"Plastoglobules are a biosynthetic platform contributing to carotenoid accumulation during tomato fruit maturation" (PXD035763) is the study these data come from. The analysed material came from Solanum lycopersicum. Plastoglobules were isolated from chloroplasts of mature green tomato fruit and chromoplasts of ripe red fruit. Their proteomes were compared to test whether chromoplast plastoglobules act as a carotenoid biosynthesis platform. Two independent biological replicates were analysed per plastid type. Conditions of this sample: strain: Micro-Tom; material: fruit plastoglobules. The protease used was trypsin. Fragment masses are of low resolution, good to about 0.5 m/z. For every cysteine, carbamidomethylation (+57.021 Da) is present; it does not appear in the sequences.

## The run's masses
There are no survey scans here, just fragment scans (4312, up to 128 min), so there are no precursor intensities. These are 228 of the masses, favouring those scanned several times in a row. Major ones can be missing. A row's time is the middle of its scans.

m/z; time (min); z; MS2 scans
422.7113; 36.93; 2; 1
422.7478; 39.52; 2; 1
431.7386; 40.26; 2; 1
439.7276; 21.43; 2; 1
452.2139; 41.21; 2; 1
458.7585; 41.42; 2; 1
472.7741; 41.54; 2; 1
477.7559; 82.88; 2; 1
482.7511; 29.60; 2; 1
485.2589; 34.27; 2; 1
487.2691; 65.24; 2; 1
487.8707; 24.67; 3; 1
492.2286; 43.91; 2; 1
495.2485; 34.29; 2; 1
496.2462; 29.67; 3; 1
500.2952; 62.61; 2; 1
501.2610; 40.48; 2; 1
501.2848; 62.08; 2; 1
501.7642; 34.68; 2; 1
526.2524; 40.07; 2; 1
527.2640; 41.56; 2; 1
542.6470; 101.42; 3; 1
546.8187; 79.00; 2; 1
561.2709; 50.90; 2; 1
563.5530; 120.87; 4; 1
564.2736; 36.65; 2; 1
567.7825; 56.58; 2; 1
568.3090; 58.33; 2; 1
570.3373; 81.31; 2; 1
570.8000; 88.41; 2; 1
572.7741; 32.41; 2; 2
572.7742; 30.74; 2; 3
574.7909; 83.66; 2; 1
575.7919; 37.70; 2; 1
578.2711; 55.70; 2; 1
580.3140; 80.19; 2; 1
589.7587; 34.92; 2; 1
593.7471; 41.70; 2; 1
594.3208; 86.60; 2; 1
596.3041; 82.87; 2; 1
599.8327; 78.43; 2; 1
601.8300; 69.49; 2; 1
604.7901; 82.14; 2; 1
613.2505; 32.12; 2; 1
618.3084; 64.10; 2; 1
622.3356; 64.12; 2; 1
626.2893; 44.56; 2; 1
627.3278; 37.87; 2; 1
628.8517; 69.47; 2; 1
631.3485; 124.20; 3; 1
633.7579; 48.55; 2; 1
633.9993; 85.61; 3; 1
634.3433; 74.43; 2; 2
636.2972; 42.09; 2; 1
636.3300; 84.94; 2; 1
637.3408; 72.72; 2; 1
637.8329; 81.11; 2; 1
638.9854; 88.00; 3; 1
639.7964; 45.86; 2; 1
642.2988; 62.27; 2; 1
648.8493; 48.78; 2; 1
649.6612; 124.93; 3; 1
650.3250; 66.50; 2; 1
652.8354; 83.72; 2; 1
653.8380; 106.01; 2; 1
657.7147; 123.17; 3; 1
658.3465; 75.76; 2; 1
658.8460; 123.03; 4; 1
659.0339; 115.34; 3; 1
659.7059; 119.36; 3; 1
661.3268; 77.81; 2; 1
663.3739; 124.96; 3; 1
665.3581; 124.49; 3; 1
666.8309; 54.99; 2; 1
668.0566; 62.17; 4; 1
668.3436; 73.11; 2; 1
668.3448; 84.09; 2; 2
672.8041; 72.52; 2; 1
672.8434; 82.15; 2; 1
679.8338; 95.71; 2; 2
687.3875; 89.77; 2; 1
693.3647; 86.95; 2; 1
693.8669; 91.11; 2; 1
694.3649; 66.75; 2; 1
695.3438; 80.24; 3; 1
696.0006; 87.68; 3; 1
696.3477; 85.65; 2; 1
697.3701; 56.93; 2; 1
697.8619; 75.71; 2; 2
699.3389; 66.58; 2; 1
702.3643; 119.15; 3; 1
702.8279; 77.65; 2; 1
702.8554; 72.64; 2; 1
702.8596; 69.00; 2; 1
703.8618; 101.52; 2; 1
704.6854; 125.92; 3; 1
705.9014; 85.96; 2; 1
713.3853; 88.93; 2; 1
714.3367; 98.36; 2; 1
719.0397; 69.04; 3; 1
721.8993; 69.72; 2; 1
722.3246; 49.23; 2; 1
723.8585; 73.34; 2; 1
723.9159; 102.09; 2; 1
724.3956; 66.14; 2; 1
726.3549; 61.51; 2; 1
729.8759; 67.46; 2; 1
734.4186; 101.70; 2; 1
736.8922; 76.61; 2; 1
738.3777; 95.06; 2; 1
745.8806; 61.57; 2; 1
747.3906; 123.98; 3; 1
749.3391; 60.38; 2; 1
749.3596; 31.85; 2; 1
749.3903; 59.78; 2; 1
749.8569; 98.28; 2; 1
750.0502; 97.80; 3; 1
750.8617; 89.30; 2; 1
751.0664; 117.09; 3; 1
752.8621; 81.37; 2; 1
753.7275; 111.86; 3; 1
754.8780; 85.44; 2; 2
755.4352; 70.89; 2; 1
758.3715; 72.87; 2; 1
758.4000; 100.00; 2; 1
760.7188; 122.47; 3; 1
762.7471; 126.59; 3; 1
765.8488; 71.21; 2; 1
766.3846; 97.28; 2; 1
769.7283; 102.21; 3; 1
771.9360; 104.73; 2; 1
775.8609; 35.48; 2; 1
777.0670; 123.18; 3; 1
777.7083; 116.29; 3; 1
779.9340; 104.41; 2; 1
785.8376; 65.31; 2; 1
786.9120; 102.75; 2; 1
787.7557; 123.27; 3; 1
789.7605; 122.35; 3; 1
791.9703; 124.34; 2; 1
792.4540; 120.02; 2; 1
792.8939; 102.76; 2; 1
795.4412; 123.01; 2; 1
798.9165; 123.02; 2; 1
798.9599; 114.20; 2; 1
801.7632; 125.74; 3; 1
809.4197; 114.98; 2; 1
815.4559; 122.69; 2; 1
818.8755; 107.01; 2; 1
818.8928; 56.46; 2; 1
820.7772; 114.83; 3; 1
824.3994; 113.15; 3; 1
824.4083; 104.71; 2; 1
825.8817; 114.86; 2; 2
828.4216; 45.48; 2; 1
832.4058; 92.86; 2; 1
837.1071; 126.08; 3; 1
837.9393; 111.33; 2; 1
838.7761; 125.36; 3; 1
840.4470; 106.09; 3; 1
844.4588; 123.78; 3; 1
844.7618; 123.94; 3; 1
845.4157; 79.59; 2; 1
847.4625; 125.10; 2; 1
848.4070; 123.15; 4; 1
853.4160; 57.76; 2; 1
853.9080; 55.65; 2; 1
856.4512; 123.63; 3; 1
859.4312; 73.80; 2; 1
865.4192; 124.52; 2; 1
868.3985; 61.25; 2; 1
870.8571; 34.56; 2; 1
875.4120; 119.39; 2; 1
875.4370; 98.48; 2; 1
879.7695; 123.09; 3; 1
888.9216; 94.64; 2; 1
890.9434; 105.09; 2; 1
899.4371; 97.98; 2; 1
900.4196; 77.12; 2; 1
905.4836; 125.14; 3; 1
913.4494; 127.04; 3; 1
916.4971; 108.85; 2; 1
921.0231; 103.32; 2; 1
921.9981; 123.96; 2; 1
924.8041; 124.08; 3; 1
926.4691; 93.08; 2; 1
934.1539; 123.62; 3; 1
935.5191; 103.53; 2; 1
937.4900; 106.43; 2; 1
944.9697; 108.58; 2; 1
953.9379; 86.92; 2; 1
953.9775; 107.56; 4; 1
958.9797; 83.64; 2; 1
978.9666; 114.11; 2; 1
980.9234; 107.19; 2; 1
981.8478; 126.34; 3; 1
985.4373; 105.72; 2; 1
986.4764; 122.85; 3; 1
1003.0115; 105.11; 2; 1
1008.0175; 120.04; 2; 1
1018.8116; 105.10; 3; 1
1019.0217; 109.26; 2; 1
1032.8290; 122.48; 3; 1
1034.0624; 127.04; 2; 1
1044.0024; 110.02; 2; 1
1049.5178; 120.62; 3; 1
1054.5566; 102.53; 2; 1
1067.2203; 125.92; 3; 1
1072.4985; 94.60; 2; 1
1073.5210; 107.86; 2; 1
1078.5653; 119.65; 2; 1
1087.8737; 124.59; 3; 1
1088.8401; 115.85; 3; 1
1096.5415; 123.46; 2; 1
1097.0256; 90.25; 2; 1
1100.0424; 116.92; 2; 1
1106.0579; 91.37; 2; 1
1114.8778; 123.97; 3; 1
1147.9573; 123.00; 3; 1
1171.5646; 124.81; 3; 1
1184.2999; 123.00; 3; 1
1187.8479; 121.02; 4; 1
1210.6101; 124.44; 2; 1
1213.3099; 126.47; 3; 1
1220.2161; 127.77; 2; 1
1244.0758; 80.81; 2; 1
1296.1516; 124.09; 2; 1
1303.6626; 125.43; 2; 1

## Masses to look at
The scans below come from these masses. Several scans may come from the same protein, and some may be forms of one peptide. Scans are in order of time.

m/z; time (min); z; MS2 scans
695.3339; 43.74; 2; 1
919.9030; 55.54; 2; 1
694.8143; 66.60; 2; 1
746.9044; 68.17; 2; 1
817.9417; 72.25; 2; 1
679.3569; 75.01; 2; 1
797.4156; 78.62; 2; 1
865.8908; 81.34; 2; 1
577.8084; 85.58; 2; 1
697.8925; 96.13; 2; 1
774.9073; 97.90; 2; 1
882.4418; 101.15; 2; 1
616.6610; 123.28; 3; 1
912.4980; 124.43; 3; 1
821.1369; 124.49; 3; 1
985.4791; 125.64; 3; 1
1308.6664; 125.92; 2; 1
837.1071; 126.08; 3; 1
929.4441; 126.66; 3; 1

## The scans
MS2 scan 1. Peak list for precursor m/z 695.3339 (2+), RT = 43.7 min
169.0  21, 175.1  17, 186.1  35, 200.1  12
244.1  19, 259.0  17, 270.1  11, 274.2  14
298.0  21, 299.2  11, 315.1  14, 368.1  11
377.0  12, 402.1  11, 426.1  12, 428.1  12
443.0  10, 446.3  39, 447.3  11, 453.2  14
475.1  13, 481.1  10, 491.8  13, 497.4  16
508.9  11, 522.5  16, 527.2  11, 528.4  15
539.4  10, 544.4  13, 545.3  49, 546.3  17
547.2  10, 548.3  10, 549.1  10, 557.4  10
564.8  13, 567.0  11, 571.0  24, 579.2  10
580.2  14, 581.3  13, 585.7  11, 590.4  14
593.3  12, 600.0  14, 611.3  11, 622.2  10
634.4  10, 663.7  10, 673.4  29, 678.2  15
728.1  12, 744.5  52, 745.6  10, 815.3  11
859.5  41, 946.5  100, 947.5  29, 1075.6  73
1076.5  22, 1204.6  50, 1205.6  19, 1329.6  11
Fragment matches: y9 = 946.5; y10 = 1075.6; y7 = 744.5; y11 = 1204.6; y5 = 545.3; y8 = 859.5; y4 = 446.3; b2 = 186.1; y6 = 673.4; y9 isotope = 947.5; y10 isotope = 1076.5; b2-NH3 = 169.0; b3-NH3 = 298.0; y11 isotope = 1205.6; y5 isotope = 546.3; y1 = 175.1; b3 = 315.1; y2 = 274.2; b4-H2O = 426.1; y4 isotope = 447.3; y7 isotope = 745.6
Call: ANEESDAQVATVR (confidence 0.99)
Protein: NAD(P)-binding domain-containing protein (LOC101257969, A0A3Q7GM40)

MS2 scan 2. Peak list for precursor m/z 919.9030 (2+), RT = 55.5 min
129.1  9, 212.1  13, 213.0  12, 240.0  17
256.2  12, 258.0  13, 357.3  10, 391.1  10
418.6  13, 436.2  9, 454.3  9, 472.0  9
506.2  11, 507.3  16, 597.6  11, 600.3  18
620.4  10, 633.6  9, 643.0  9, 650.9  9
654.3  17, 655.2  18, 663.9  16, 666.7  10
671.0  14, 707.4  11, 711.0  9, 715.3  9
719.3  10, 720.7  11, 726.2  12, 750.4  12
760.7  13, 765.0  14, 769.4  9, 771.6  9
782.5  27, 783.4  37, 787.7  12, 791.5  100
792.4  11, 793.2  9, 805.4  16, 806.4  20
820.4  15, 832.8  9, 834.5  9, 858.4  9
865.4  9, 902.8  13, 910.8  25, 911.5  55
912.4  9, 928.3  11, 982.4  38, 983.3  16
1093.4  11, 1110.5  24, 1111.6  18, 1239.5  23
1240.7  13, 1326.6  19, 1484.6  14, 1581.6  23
Fragment matches: y14^2+ = 791.5; y8 = 982.4; y6 = 783.4; prec-H2O^2+ = 910.8; y9 = 1110.5; y10 = 1239.5; y14 = 1581.6; y11 = 1326.6; b6 = 600.3; y9 isotope = 1111.6; b2-H2O = 240.0; y5 = 654.3; y4 = 507.3; y8 isotope = 983.3; y11^2+ = 663.9; y13 = 1484.6; b2 = 258.0; b9 = 928.3; y9-NH3 = 1093.4; y10^2+ = 620.4; y3 = 436.2
Call: QEPGTSEQAQEFACTR (confidence 0.99)
Protein: Glutathione peroxidase (A0A3Q7IZQ7)

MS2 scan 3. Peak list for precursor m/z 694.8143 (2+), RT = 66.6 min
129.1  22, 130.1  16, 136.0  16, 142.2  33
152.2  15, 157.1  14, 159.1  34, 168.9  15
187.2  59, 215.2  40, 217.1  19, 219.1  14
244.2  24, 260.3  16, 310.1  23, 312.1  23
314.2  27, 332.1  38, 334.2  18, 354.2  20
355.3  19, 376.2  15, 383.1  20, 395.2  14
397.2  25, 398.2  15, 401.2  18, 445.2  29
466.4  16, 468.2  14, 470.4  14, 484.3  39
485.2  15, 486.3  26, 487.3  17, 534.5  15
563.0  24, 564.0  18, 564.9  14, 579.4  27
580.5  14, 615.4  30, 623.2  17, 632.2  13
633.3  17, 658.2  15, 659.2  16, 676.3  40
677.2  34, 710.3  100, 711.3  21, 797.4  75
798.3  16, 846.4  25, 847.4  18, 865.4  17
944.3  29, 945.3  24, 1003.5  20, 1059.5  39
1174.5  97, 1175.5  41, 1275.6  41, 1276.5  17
Fragment matches: y6 = 710.3; y10 = 1174.5; y7 = 797.4; a2 = 187.2; y11 = 1275.6; y10 isotope = 1175.5; b2 = 215.2; y9 = 1059.5; y4 = 484.3; y8 = 944.3; b4 = 445.2; y3 = 397.2; y2 = 310.1; b3-H2O = 312.1; y1-H2O = 129.1; y6 isotope = 711.3; y11 isotope = 1276.5; y7 isotope = 798.3; immonium Y = 136.0; y4 isotope = 485.2
Call: LTDDFSPESSYK (confidence 0.99)
Protein: NAD(P)-binding domain-containing protein (LOC101257969, A0A3Q7GM40)

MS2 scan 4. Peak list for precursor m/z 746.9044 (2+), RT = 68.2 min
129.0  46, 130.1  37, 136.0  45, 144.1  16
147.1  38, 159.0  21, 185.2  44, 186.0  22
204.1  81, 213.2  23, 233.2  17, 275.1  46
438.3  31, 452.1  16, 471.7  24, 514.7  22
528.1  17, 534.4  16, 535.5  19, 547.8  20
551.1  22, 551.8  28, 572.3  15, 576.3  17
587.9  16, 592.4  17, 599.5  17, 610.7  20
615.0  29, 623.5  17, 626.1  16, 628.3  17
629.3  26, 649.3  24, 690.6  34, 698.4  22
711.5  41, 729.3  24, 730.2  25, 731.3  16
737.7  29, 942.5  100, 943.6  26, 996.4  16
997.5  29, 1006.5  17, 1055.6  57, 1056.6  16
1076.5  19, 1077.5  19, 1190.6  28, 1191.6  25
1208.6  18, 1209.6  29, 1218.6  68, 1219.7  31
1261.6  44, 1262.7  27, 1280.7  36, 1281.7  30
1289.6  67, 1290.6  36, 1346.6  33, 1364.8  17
Fragment matches: b8 = 942.5; y2 = 204.1; b10 = 1218.6; b11 = 1289.6; b9 = 1055.6; y3 = 275.1; y1-H2O = 129.0; immonium Y = 136.0; a2 = 185.2; y1 = 147.1; y11 = 1280.7; b11 isotope = 1290.6; y12^2+ = 690.6; b12 = 1346.6; y4 = 438.3; b10 isotope = 1219.7; y11 isotope = 1281.7; prec-H2O^2+ = 737.7; a10 = 1190.6; b8 isotope = 943.6; b8^2+ = 471.7; y6-NH3 = 649.3; b2 = 213.2; b6 = 698.4; y10^2+ = 576.3; b9 isotope = 1056.6
Call: IVESLREDIYAGK (confidence 0.99)
Protein: SRP54-type proteins GTP-binding domain-containing protein (LOC101257600, A0A3Q7EKD3)

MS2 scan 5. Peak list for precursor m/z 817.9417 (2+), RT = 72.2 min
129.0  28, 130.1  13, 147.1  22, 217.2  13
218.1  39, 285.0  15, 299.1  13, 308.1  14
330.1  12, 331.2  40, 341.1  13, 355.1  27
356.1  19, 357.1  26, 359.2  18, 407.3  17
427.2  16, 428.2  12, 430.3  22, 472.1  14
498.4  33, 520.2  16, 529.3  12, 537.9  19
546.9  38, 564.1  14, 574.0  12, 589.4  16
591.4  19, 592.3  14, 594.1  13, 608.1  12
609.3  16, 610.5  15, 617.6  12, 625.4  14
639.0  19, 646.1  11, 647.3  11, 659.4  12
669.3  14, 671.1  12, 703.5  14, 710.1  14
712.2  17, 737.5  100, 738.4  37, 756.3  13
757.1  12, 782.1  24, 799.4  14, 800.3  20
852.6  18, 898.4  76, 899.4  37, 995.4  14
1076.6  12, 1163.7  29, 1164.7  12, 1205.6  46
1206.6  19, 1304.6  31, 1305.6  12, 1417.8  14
Fragment matches: y7 = 737.5; b9 = 898.4; b12 = 1205.6; y3 = 331.2; y2 = 218.1; b11^2+ = 546.9; y7 isotope = 738.4; b9 isotope = 899.4; b10^2+ = 498.4; b13 = 1304.6; y11 = 1163.7; y1-H2O = 129.0; y1 = 147.1; y4 = 430.3; y12^2+ = 639.0; b12 isotope = 1206.6; b4 = 359.2; y8 = 852.6; b5 = 472.1; y13^2+ = 703.5; b10 = 995.4; b14 = 1417.8; b4-H2O = 341.1; y11 isotope = 1164.7; y10 = 1076.6; b13 isotope = 1305.6
Call: AASELSSHDPPIVLAK (confidence 0.99)
Protein: Protein disulfide-isomerase (A0A3Q7HIP9)

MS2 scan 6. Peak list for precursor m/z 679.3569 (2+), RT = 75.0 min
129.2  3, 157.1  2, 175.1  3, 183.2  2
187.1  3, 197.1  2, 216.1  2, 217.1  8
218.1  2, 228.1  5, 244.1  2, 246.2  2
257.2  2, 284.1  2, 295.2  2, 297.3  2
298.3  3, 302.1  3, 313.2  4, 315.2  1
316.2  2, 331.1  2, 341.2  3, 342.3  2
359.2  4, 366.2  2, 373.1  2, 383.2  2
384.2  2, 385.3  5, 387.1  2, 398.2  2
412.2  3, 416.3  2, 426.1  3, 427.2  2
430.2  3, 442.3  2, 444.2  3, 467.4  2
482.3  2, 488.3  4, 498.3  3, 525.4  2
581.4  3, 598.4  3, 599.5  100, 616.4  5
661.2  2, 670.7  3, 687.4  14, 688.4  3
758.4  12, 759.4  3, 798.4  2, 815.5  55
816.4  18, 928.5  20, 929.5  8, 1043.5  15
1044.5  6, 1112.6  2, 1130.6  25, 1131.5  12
Fragment matches: y8 = 815.5; y11 = 1130.6; y9 = 928.5; y8 isotope = 816.4; y10 = 1043.5; y6 = 687.4; y11 isotope = 1131.5; y7 = 758.4; y9 isotope = 929.5; y10 isotope = 1044.5; y5 = 616.4; y3 = 359.2; y4 = 488.3; b5-H2O = 412.2; y6 isotope = 688.4; b2 = 129.2; y7 isotope = 759.4; y3-H2O = 341.2; y1 = 175.1; b5 = 430.2; y5-H2O = 598.4; b4-H2O = 297.3; y1-H2O = 157.1; y2 = 246.2; b4 = 315.2
Call: AGVSDLGAAQELAR (confidence 0.99)
Protein: NAD(P)-binding domain-containing protein (LOC101257969, A0A3Q7GM40)

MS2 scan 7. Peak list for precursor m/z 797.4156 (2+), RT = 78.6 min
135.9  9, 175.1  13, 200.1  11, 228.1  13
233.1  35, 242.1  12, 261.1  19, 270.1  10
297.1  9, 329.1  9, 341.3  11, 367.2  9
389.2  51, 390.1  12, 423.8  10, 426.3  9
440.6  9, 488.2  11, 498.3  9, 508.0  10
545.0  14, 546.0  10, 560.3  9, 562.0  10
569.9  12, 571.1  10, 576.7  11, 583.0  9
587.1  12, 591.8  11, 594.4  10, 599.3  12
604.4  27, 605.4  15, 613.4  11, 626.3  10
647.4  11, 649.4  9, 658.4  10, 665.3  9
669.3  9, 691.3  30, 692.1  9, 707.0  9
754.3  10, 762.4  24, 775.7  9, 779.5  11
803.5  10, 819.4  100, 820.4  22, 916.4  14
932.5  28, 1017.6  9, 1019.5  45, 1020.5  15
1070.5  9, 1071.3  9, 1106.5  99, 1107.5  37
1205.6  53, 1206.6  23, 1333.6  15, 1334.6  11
Fragment matches: y9 = 819.4; y12 = 1106.5; y13 = 1205.6; b3 = 389.2; y11 = 1019.5; y12 isotope = 1107.5; a2 = 233.1; y7 = 691.3; y10 = 932.5; y6 = 604.4; y8 = 762.4; y13 isotope = 1206.6; y9 isotope = 820.4; b2 = 261.1; y14 = 1333.6; y11 isotope = 1020.5; y1 = 175.1; b3 isotope = 390.1; b4 = 488.2; y14 isotope = 1334.6; b11-NH3 = 1070.5; y7 isotope = 692.1
Call: FIQVSSLGASPASSSR (confidence 0.99)
Protein: NAD-dependent epimerase/dehydratase domain-containing protein (LOC101245288, A0A3Q7I365)

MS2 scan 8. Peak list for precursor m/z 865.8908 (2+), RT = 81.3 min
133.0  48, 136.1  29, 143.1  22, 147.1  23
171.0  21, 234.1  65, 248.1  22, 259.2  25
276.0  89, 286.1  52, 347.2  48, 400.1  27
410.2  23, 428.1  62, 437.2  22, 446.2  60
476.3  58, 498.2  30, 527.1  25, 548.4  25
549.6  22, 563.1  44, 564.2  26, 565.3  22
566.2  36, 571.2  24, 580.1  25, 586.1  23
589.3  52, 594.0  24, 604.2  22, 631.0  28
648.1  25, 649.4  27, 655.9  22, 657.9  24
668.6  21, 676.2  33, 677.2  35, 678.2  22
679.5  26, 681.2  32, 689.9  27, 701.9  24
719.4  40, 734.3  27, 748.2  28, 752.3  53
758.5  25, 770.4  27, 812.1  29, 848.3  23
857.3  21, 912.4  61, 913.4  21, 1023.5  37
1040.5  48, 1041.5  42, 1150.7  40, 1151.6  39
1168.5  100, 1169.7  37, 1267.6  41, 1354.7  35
Fragment matches: y9 = 1168.5; b2 = 276.0; y2 = 234.1; y7 = 912.4; b4-H2O = 446.2; y4 = 476.3; y6 = 752.3; y5 = 589.3; y3 = 347.2; y8 = 1040.5; b5 = 563.1; y10 = 1267.6; y9 isotope = 1169.7; y11 = 1354.7; immonium Y = 136.1; y6-H2O = 734.3; y1 = 147.1; a2 = 248.1; y7 isotope = 913.4
Call: DCTSVQQCYLELSK (confidence 0.99)
Protein: Uncharacterized protein (A0A3Q7GMW1)

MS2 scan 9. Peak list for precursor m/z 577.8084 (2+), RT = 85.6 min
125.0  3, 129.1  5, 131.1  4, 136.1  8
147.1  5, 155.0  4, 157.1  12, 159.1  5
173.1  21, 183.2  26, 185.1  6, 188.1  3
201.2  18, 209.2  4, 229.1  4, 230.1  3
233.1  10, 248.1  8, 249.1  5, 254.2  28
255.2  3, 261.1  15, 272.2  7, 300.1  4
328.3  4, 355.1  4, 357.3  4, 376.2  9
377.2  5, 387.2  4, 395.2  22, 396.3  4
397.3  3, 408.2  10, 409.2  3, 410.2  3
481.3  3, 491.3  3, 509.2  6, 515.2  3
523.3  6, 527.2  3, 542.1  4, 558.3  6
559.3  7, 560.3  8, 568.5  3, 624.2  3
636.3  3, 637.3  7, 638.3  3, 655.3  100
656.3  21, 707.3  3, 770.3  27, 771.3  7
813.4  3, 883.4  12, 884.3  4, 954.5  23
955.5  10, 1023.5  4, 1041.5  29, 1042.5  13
Fragment matches: y5 = 655.3; y9 = 1041.5; b3-H2O = 254.2; y6 = 770.3; b2-H2O = 183.2; y8 = 954.5; y3 = 395.2; y5 isotope = 656.3; a2 = 173.1; b2 = 201.2; y9 isotope = 1042.5; y7 = 883.4; y8 isotope = 955.5; y2 = 248.1; immonium Y = 136.1; y6 isotope = 771.3; y5-H2O = 637.3; b3 = 272.2; y4 = 558.3; y1-H2O = 129.1; y1 = 147.1; y9-H2O = 1023.5; y5^2+ = 328.3; a4 = 357.3; y3 isotope = 396.3; y7 isotope = 884.3
Call: LSAIDPYFTK (confidence 0.99)
Protein: Uncharacterized protein (A0A3Q7GMW1)

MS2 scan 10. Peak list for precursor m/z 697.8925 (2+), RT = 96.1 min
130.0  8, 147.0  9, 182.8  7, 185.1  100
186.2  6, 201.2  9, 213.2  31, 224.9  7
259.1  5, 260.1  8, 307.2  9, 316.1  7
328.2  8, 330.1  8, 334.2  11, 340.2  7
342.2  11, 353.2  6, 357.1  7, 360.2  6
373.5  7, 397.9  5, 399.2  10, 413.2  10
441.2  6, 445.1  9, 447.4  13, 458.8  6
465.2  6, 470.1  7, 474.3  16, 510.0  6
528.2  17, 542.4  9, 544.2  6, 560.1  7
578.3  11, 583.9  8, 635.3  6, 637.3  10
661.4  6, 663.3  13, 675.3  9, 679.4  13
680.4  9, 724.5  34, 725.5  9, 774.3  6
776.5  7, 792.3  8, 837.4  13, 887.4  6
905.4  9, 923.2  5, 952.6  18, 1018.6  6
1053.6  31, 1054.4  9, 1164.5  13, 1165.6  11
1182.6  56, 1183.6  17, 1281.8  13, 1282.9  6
Fragment matches: a2 = 185.1; y10 = 1182.6; y6 = 724.5; y9 = 1053.6; b2 = 213.2; y8 = 952.6; y10 isotope = 1183.6; y4 = 474.3; y11 = 1281.8; y10-H2O = 1164.5; y7 = 837.4; y10-H2O isotope = 1165.6; b3 = 342.2; y5 = 637.3; y1 = 147.0; y6 isotope = 725.5; y9 isotope = 1054.4; y2 = 260.1; y1-NH3 = 130.0; y3 = 373.5; y11 isotope = 1282.9
Call: IVETDLSYTLIK (confidence 0.99)
Protein: NAD(P)-binding domain-containing protein (LOC101257969, A0A3Q7GM40)

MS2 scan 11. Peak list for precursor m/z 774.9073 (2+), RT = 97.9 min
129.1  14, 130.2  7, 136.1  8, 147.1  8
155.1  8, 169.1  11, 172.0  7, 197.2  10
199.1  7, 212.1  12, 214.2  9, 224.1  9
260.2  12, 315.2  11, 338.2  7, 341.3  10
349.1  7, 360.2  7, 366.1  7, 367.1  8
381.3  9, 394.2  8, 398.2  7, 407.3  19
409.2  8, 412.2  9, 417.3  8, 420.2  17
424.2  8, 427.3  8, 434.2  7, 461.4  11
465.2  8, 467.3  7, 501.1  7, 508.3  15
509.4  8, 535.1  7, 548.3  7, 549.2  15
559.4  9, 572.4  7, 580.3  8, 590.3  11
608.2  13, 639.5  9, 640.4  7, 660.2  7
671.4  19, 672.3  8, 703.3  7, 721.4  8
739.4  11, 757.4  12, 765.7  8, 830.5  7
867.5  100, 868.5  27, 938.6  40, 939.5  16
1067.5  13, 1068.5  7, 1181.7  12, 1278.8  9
Fragment matches: y7 = 867.5; y8 = 938.6; y7 isotope = 868.5; y5 = 671.4; y3 = 407.3; y8 isotope = 939.5; y4 = 508.3; y1-H2O = 129.1; y9 = 1067.5; y10 = 1181.7; y2 = 260.2; b2-NH3 = 197.2; b2 = 214.2; y11 = 1278.8; immonium Y = 136.1; y1 = 147.1; b5-NH3 = 465.2; y5 isotope = 672.3; y9 isotope = 1068.5; y7^2+ = 434.2
Call: VNGPNEAPVYTFLK (confidence 0.99)
Protein: Glutathione peroxidase (A0A3Q7IZQ7)

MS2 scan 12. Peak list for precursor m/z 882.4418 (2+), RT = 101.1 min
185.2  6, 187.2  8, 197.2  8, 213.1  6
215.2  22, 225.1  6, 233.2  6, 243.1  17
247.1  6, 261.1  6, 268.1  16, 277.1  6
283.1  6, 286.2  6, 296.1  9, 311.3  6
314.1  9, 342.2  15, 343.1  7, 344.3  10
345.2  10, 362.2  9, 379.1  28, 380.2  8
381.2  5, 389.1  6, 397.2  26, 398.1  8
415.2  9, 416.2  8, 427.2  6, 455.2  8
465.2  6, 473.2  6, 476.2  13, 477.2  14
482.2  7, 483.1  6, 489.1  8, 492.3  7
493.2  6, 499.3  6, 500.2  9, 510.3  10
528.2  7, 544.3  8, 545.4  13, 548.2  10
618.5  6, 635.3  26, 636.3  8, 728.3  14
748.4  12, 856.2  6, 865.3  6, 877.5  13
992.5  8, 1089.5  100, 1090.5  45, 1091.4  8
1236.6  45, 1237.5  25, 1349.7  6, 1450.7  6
Fragment matches: y10 = 1089.5; y11 = 1236.6; y10 isotope = 1090.5; b4-H2O = 397.2; y6 = 635.3; y11 isotope = 1237.5; a2 = 215.2; b2 = 243.1; y4 = 477.2; y10^2+ = 545.4; y8 = 877.5; y7 = 748.4; y3-H2O = 344.3; b5-H2O = 510.3; y5 = 548.2; b4 = 415.2; b3 = 314.1; y3 = 362.2; b3-H2O = 296.1; a5 = 500.2; y9 = 992.5; y6 isotope = 636.3; b5 = 528.2; b2-H2O = 225.1; y12 = 1349.7; y13 = 1450.7; a3 = 286.2
Call: ELATLFPDEISADQSK (confidence 0.99)
Protein: 15-cis-phytoene desaturase, chloroplastic/chromoplastic (PDS, P28554)

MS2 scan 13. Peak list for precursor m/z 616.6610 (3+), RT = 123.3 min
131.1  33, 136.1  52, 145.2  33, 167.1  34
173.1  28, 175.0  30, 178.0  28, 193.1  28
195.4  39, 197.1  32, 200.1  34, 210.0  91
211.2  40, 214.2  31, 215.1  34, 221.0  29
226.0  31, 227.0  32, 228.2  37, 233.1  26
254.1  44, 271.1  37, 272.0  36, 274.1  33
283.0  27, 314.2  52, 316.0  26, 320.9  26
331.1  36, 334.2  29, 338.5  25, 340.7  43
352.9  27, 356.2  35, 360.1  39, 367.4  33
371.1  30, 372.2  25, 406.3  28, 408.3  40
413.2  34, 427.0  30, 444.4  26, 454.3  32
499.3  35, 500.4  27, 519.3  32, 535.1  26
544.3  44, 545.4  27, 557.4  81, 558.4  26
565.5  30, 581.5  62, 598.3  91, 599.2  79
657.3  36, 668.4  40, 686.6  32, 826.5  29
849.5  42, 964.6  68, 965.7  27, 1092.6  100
Fragment matches: y9 = 1092.6; y5 = 557.4; y8 = 964.6; immonium Y = 136.1; b5 = 544.3; y7 = 849.5; y3 = 331.1; b6 = 657.3; b2 = 274.1; y6 = 686.6; y2-H2O = 214.2; y1 = 175.0; b3^2+ = 173.1; y8 isotope = 965.7; y4 = 444.4; y5 isotope = 558.4
Call: LCAQAIVQDYELLVGR (confidence 0.99)
Protein: 15-cis-phytoene desaturase, chloroplastic/chromoplastic (PDS, P28554)

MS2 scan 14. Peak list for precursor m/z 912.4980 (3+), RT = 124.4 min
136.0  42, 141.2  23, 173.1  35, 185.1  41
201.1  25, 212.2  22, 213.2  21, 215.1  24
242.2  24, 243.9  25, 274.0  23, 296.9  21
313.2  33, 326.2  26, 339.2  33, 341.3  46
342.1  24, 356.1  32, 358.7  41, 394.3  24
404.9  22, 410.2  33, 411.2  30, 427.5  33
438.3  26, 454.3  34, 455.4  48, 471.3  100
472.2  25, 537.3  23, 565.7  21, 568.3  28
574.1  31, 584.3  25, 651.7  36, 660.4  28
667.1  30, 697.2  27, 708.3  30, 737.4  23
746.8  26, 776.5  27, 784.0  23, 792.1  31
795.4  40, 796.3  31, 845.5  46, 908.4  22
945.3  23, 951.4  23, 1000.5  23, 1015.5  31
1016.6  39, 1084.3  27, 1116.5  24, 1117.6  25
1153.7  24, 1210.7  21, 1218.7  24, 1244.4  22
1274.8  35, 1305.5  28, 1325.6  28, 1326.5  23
Fragment matches: y4 = 471.3; b5 = 455.4; y7 = 845.5; a2 = 185.1; b8 = 795.4; y12 = 1274.8; y9 = 1015.5; b5-NH3 = 438.3; b11-NH3 = 1117.6; y5 = 584.3; y4 isotope = 472.2; y10 = 1116.5; b9 = 908.4
Call: IVNGAPNEILLVLDGTTGLNM(+15.99)LPQAR (confidence 0.90)
Protein: SRP54-type proteins GTP-binding domain-containing protein (LOC101257600, A0A3Q7EKD3)

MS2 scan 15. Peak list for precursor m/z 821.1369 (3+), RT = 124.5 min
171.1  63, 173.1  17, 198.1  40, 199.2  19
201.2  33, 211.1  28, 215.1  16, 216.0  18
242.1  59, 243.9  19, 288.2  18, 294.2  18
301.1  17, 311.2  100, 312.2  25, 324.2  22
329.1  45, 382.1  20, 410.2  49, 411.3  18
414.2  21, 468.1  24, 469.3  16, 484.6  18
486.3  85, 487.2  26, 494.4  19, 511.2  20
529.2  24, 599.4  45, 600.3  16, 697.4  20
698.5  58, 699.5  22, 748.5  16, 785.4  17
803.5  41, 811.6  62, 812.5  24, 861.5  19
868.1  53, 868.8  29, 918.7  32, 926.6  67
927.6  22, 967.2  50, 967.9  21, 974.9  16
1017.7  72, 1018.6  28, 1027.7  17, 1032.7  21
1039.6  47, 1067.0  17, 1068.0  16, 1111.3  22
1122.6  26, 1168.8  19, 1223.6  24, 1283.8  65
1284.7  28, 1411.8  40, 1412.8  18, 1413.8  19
Fragment matches: b4-H2O = 311.2; y4 = 486.3; y18^2+ = 1017.7; y8 = 926.6; y11 = 1283.8; b2 = 171.1; y7 = 811.6; b3 = 242.1; y6 = 698.5; y15^2+ = 868.1; y17^2+ = 967.2; b5-H2O = 410.2; y9 = 1039.6; y5 = 599.4; b4 = 329.1; y12 = 1411.8; y16^2+ = 918.7; y11 isotope = 1284.7; y4 isotope = 487.2; y7 isotope = 812.5; b6 = 529.2; y8 isotope = 927.6; y6 isotope = 699.5; b6-H2O = 511.2; y12-H2O^2+ = 697.4; y4^2+ = 243.9; y10 = 1168.8; b5-H2O isotope = 411.3; y12 isotope = 1412.8; y2 = 288.2; y19^2+ = 1067.0; y5 isotope = 600.3
Call: (+42.01)-AGASVTPTPLLKDELDIVIPTIR (confidence 0.99)
Protein: Uncharacterized protein (A0A3Q7GMW1)

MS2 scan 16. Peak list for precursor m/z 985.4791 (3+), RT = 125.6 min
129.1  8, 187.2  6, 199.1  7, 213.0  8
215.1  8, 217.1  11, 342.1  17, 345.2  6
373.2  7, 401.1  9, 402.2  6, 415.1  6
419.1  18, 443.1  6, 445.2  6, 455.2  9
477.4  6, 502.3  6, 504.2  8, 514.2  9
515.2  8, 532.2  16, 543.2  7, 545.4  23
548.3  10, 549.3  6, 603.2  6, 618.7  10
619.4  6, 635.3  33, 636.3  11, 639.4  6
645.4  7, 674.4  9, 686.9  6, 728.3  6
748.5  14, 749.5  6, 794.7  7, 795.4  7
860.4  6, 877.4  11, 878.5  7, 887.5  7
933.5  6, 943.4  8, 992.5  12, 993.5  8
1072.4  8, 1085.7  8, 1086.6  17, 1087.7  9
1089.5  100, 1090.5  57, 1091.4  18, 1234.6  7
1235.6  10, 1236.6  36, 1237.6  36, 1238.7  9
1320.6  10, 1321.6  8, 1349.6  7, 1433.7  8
Compared with scan 12, the neutral mass is about 1190.55 Da heavier. Recurring here: scan 12's y6, y7, y8, y9, y10, y10^2+, y11 and y12. Moved by the same mass: scan 12's b2 to 1433.7 (b13 here).
Fragment matches: y10 = 1089.5; y10 isotope = 1090.5; y11 = 1236.6; y6 = 635.3; y10^2+ = 545.4; b4 = 419.1; b5 = 532.2; y7 = 748.5; y9 = 992.5; y8 = 877.4; y6 isotope = 636.3; y2-NH3 = 217.1; y11^2+ = 618.7; y5 = 548.3; b12 = 1320.6; b5-H2O = 514.2; b4-H2O = 401.1; a5 = 504.2; b13 = 1433.7; y10-NH3 = 1072.4; b12 isotope = 1321.6; y9 isotope = 993.5; y1-H2O = 129.1; y12 = 1349.6; y8 isotope = 878.5; b6 = 645.4; b17^2+ = 933.5; y7 isotope = 749.5; y3-NH3 = 345.2
Call: SDSEIIDATMKELATLFPDEISADQSK (confidence 0.99)
Protein: 15-cis-phytoene desaturase, chloroplastic/chromoplastic (PDS, P28554)

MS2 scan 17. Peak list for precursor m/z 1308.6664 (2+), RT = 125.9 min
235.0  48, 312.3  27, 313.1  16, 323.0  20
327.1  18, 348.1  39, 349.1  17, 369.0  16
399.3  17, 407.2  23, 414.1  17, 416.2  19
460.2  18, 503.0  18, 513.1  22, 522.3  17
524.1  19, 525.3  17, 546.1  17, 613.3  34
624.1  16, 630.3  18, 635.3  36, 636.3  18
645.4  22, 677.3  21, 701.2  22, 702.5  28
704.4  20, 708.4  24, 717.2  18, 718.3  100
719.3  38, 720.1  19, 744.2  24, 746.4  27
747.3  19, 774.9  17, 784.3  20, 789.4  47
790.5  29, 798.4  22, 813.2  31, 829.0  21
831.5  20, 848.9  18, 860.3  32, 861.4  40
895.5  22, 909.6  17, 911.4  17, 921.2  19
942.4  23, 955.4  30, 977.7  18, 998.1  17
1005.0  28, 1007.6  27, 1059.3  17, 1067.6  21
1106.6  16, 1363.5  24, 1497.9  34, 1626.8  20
Fragment matches: y6 = 718.3; b2 = 235.0; y7 = 789.4; b3 = 348.1; y6 isotope = 719.3; a6 = 635.3; y8 or b9-H2O = 860.3; y15^2+ = 813.2; y7 isotope = 790.5; y9 = 1007.6; b14 = 1363.5; y3 = 407.2; b6-H2O = 645.4; y6-NH3 = 701.2; y4 = 522.3; y10 = 1106.6
Call: SFILSDGSAIEGDAFVFAAPVDIFK (confidence 0.99)
Protein: 15-cis-phytoene desaturase, chloroplastic/chromoplastic (PDS, P28554)

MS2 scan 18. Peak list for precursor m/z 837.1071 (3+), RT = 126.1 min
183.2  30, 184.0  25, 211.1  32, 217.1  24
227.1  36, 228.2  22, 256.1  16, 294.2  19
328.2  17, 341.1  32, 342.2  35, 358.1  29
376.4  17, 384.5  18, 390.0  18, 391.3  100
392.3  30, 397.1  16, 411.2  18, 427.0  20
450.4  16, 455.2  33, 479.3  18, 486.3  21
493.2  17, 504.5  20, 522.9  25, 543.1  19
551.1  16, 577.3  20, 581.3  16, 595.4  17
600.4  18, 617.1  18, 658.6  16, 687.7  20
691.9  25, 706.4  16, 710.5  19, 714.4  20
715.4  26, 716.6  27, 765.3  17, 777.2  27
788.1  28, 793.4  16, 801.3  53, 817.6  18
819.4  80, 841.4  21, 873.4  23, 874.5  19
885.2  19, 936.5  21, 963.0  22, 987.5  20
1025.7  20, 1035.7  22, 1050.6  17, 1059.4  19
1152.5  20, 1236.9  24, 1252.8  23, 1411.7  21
Fragment matches: y3 = 391.3; y3 isotope = 392.3; b8 or b17^2+ = 873.4; y11 = 1252.8; y8 = 936.5; y4 = 504.5; y2 = 294.2; y5-NH3 = 600.4; y9 = 1050.6; b6-H2O = 595.4; b3 = 256.1
Call: SAPIMLLFPEGTTTNGDFLLPFK (confidence 0.90)
Protein: Phospholipid/glycerol acyltransferase domain-containing protein (A0A3Q7H2N7)

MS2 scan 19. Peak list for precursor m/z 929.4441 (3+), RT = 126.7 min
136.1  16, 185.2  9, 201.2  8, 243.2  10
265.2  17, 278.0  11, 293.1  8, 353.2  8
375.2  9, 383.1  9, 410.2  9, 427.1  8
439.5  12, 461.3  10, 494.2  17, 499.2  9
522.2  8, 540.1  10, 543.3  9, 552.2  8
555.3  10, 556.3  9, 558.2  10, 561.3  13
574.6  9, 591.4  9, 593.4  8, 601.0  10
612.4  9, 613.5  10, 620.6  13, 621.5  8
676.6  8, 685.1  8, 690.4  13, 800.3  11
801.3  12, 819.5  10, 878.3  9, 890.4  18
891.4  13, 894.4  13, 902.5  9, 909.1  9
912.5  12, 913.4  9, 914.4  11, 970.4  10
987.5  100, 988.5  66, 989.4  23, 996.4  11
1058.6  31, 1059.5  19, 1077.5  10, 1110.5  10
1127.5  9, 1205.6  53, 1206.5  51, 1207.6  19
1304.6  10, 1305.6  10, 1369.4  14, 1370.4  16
Fragment matches: y8 = 987.5; y8 isotope = 988.5; y10 = 1205.6; y9 = 1058.6; y9 isotope = 1059.5; y7 = 890.4; a2 = 265.2; y8^2+ = 494.2; immonium Y = 136.1; y7 isotope = 891.4; y5 = 690.4; y4 = 561.3; b8 = 996.4; y6 = 819.5; y11 = 1304.6; y6^2+ = 410.2; y4-H2O = 543.3; b9 = 1127.5; y3 = 375.2; b4-H2O = 552.2; b2 = 293.1
Call: EYYNPNQSMLELVFAPAEEWISR (confidence 0.99)
Protein: 15-cis-phytoene desaturase, chloroplastic/chromoplastic (PDS, P28554)

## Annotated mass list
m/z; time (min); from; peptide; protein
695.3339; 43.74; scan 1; ANEESDAQVATVR; NAD(P)-binding domain-containing protein (A0A3Q7GM40)
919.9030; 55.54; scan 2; QEPGTSEQAQEFACTR; Glutathione peroxidase (A0A3Q7IZQ7)
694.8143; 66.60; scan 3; LTDDFSPESSYK; NAD(P)-binding domain-containing protein (A0A3Q7GM40)
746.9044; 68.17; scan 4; IVESLREDIYAGK; SRP54-type proteins GTP-binding domain-containing protein (A0A3Q7EKD3)
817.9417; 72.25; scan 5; AASELSSHDPPIVLAK; Protein disulfide-isomerase (A0A3Q7HIP9)
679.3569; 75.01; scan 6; AGVSDLGAAQELAR; NAD(P)-binding domain-containing protein (A0A3Q7GM40)
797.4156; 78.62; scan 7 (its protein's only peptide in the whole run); FIQVSSLGASPASSSR; NAD-dependent epimerase/dehydratase domain-containing protein (A0A3Q7I365) (rests on one peptide)
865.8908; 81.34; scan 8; DCTSVQQCYLELSK; Uncharacterized protein (A0A3Q7GMW1)
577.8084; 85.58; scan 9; LSAIDPYFTK; Uncharacterized protein (A0A3Q7GMW1)
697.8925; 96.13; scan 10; IVETDLSYTLIK; NAD(P)-binding domain-containing protein (A0A3Q7GM40)
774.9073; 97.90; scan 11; VNGPNEAPVYTFLK; Glutathione peroxidase (A0A3Q7IZQ7)
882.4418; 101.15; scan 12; ELATLFPDEISADQSK; PDS
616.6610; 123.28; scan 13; LCAQAIVQDYELLVGR; PDS
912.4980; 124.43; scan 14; IVNGAPNEILLVLDGTTGLNM(+15.99)LPQAR; SRP54-type proteins GTP-binding domain-containing protein (A0A3Q7EKD3)
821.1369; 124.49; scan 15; (+42.01)-AGASVTPTPLLKDELDIVIPTIR; Uncharacterized protein (A0A3Q7GMW1)
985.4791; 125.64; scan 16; SDSEIIDATMKELATLFPDEISADQSK; PDS
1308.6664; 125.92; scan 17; SFILSDGSAIEGDAFVFAAPVDIFK; PDS
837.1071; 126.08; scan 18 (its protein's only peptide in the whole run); SAPIMLLFPEGTTTNGDFLLPFK; Phospholipid/glycerol acyltransferase domain-containing protein (A0A3Q7H2N7) (rests on one peptide)
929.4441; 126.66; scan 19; EYYNPNQSMLELVFAPAEEWISR; PDS

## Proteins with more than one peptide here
- Scans 1, 3, 6 and 10: 4 peptides of NAD(P)-binding domain-containing protein (LOC101257969, A0A3Q7GM40). These scans cover residues 111-124, 241-252, 255-266 and 422-434 of its 496 residues.
- Scans 2 and 11: 2 peptides of Glutathione peroxidase (A0A3Q7IZQ7). These scans cover residues 79-94 and 107-120 of its 170 residues.
- Scans 4 and 14: 2 peptides of SRP54-type proteins GTP-binding domain-containing protein (LOC101257600, A0A3Q7EKD3). These scans cover residues 119-131 and 281-306 of its 368 residues.
- Scans 8, 9 and 15: 3 peptides of Uncharacterized protein (A0A3Q7GMW1). These scans cover residues 2-24, 302-315 and 321-330 of its 965 residues.
- Scans 12, 13, 16, 17 and 19: 5 peptides of 15-cis-phytoene desaturase, chloroplastic/chromoplastic (PDS, P28554). These scans cover residues 362-386, 448-497 and 557-572 of its 583 residues.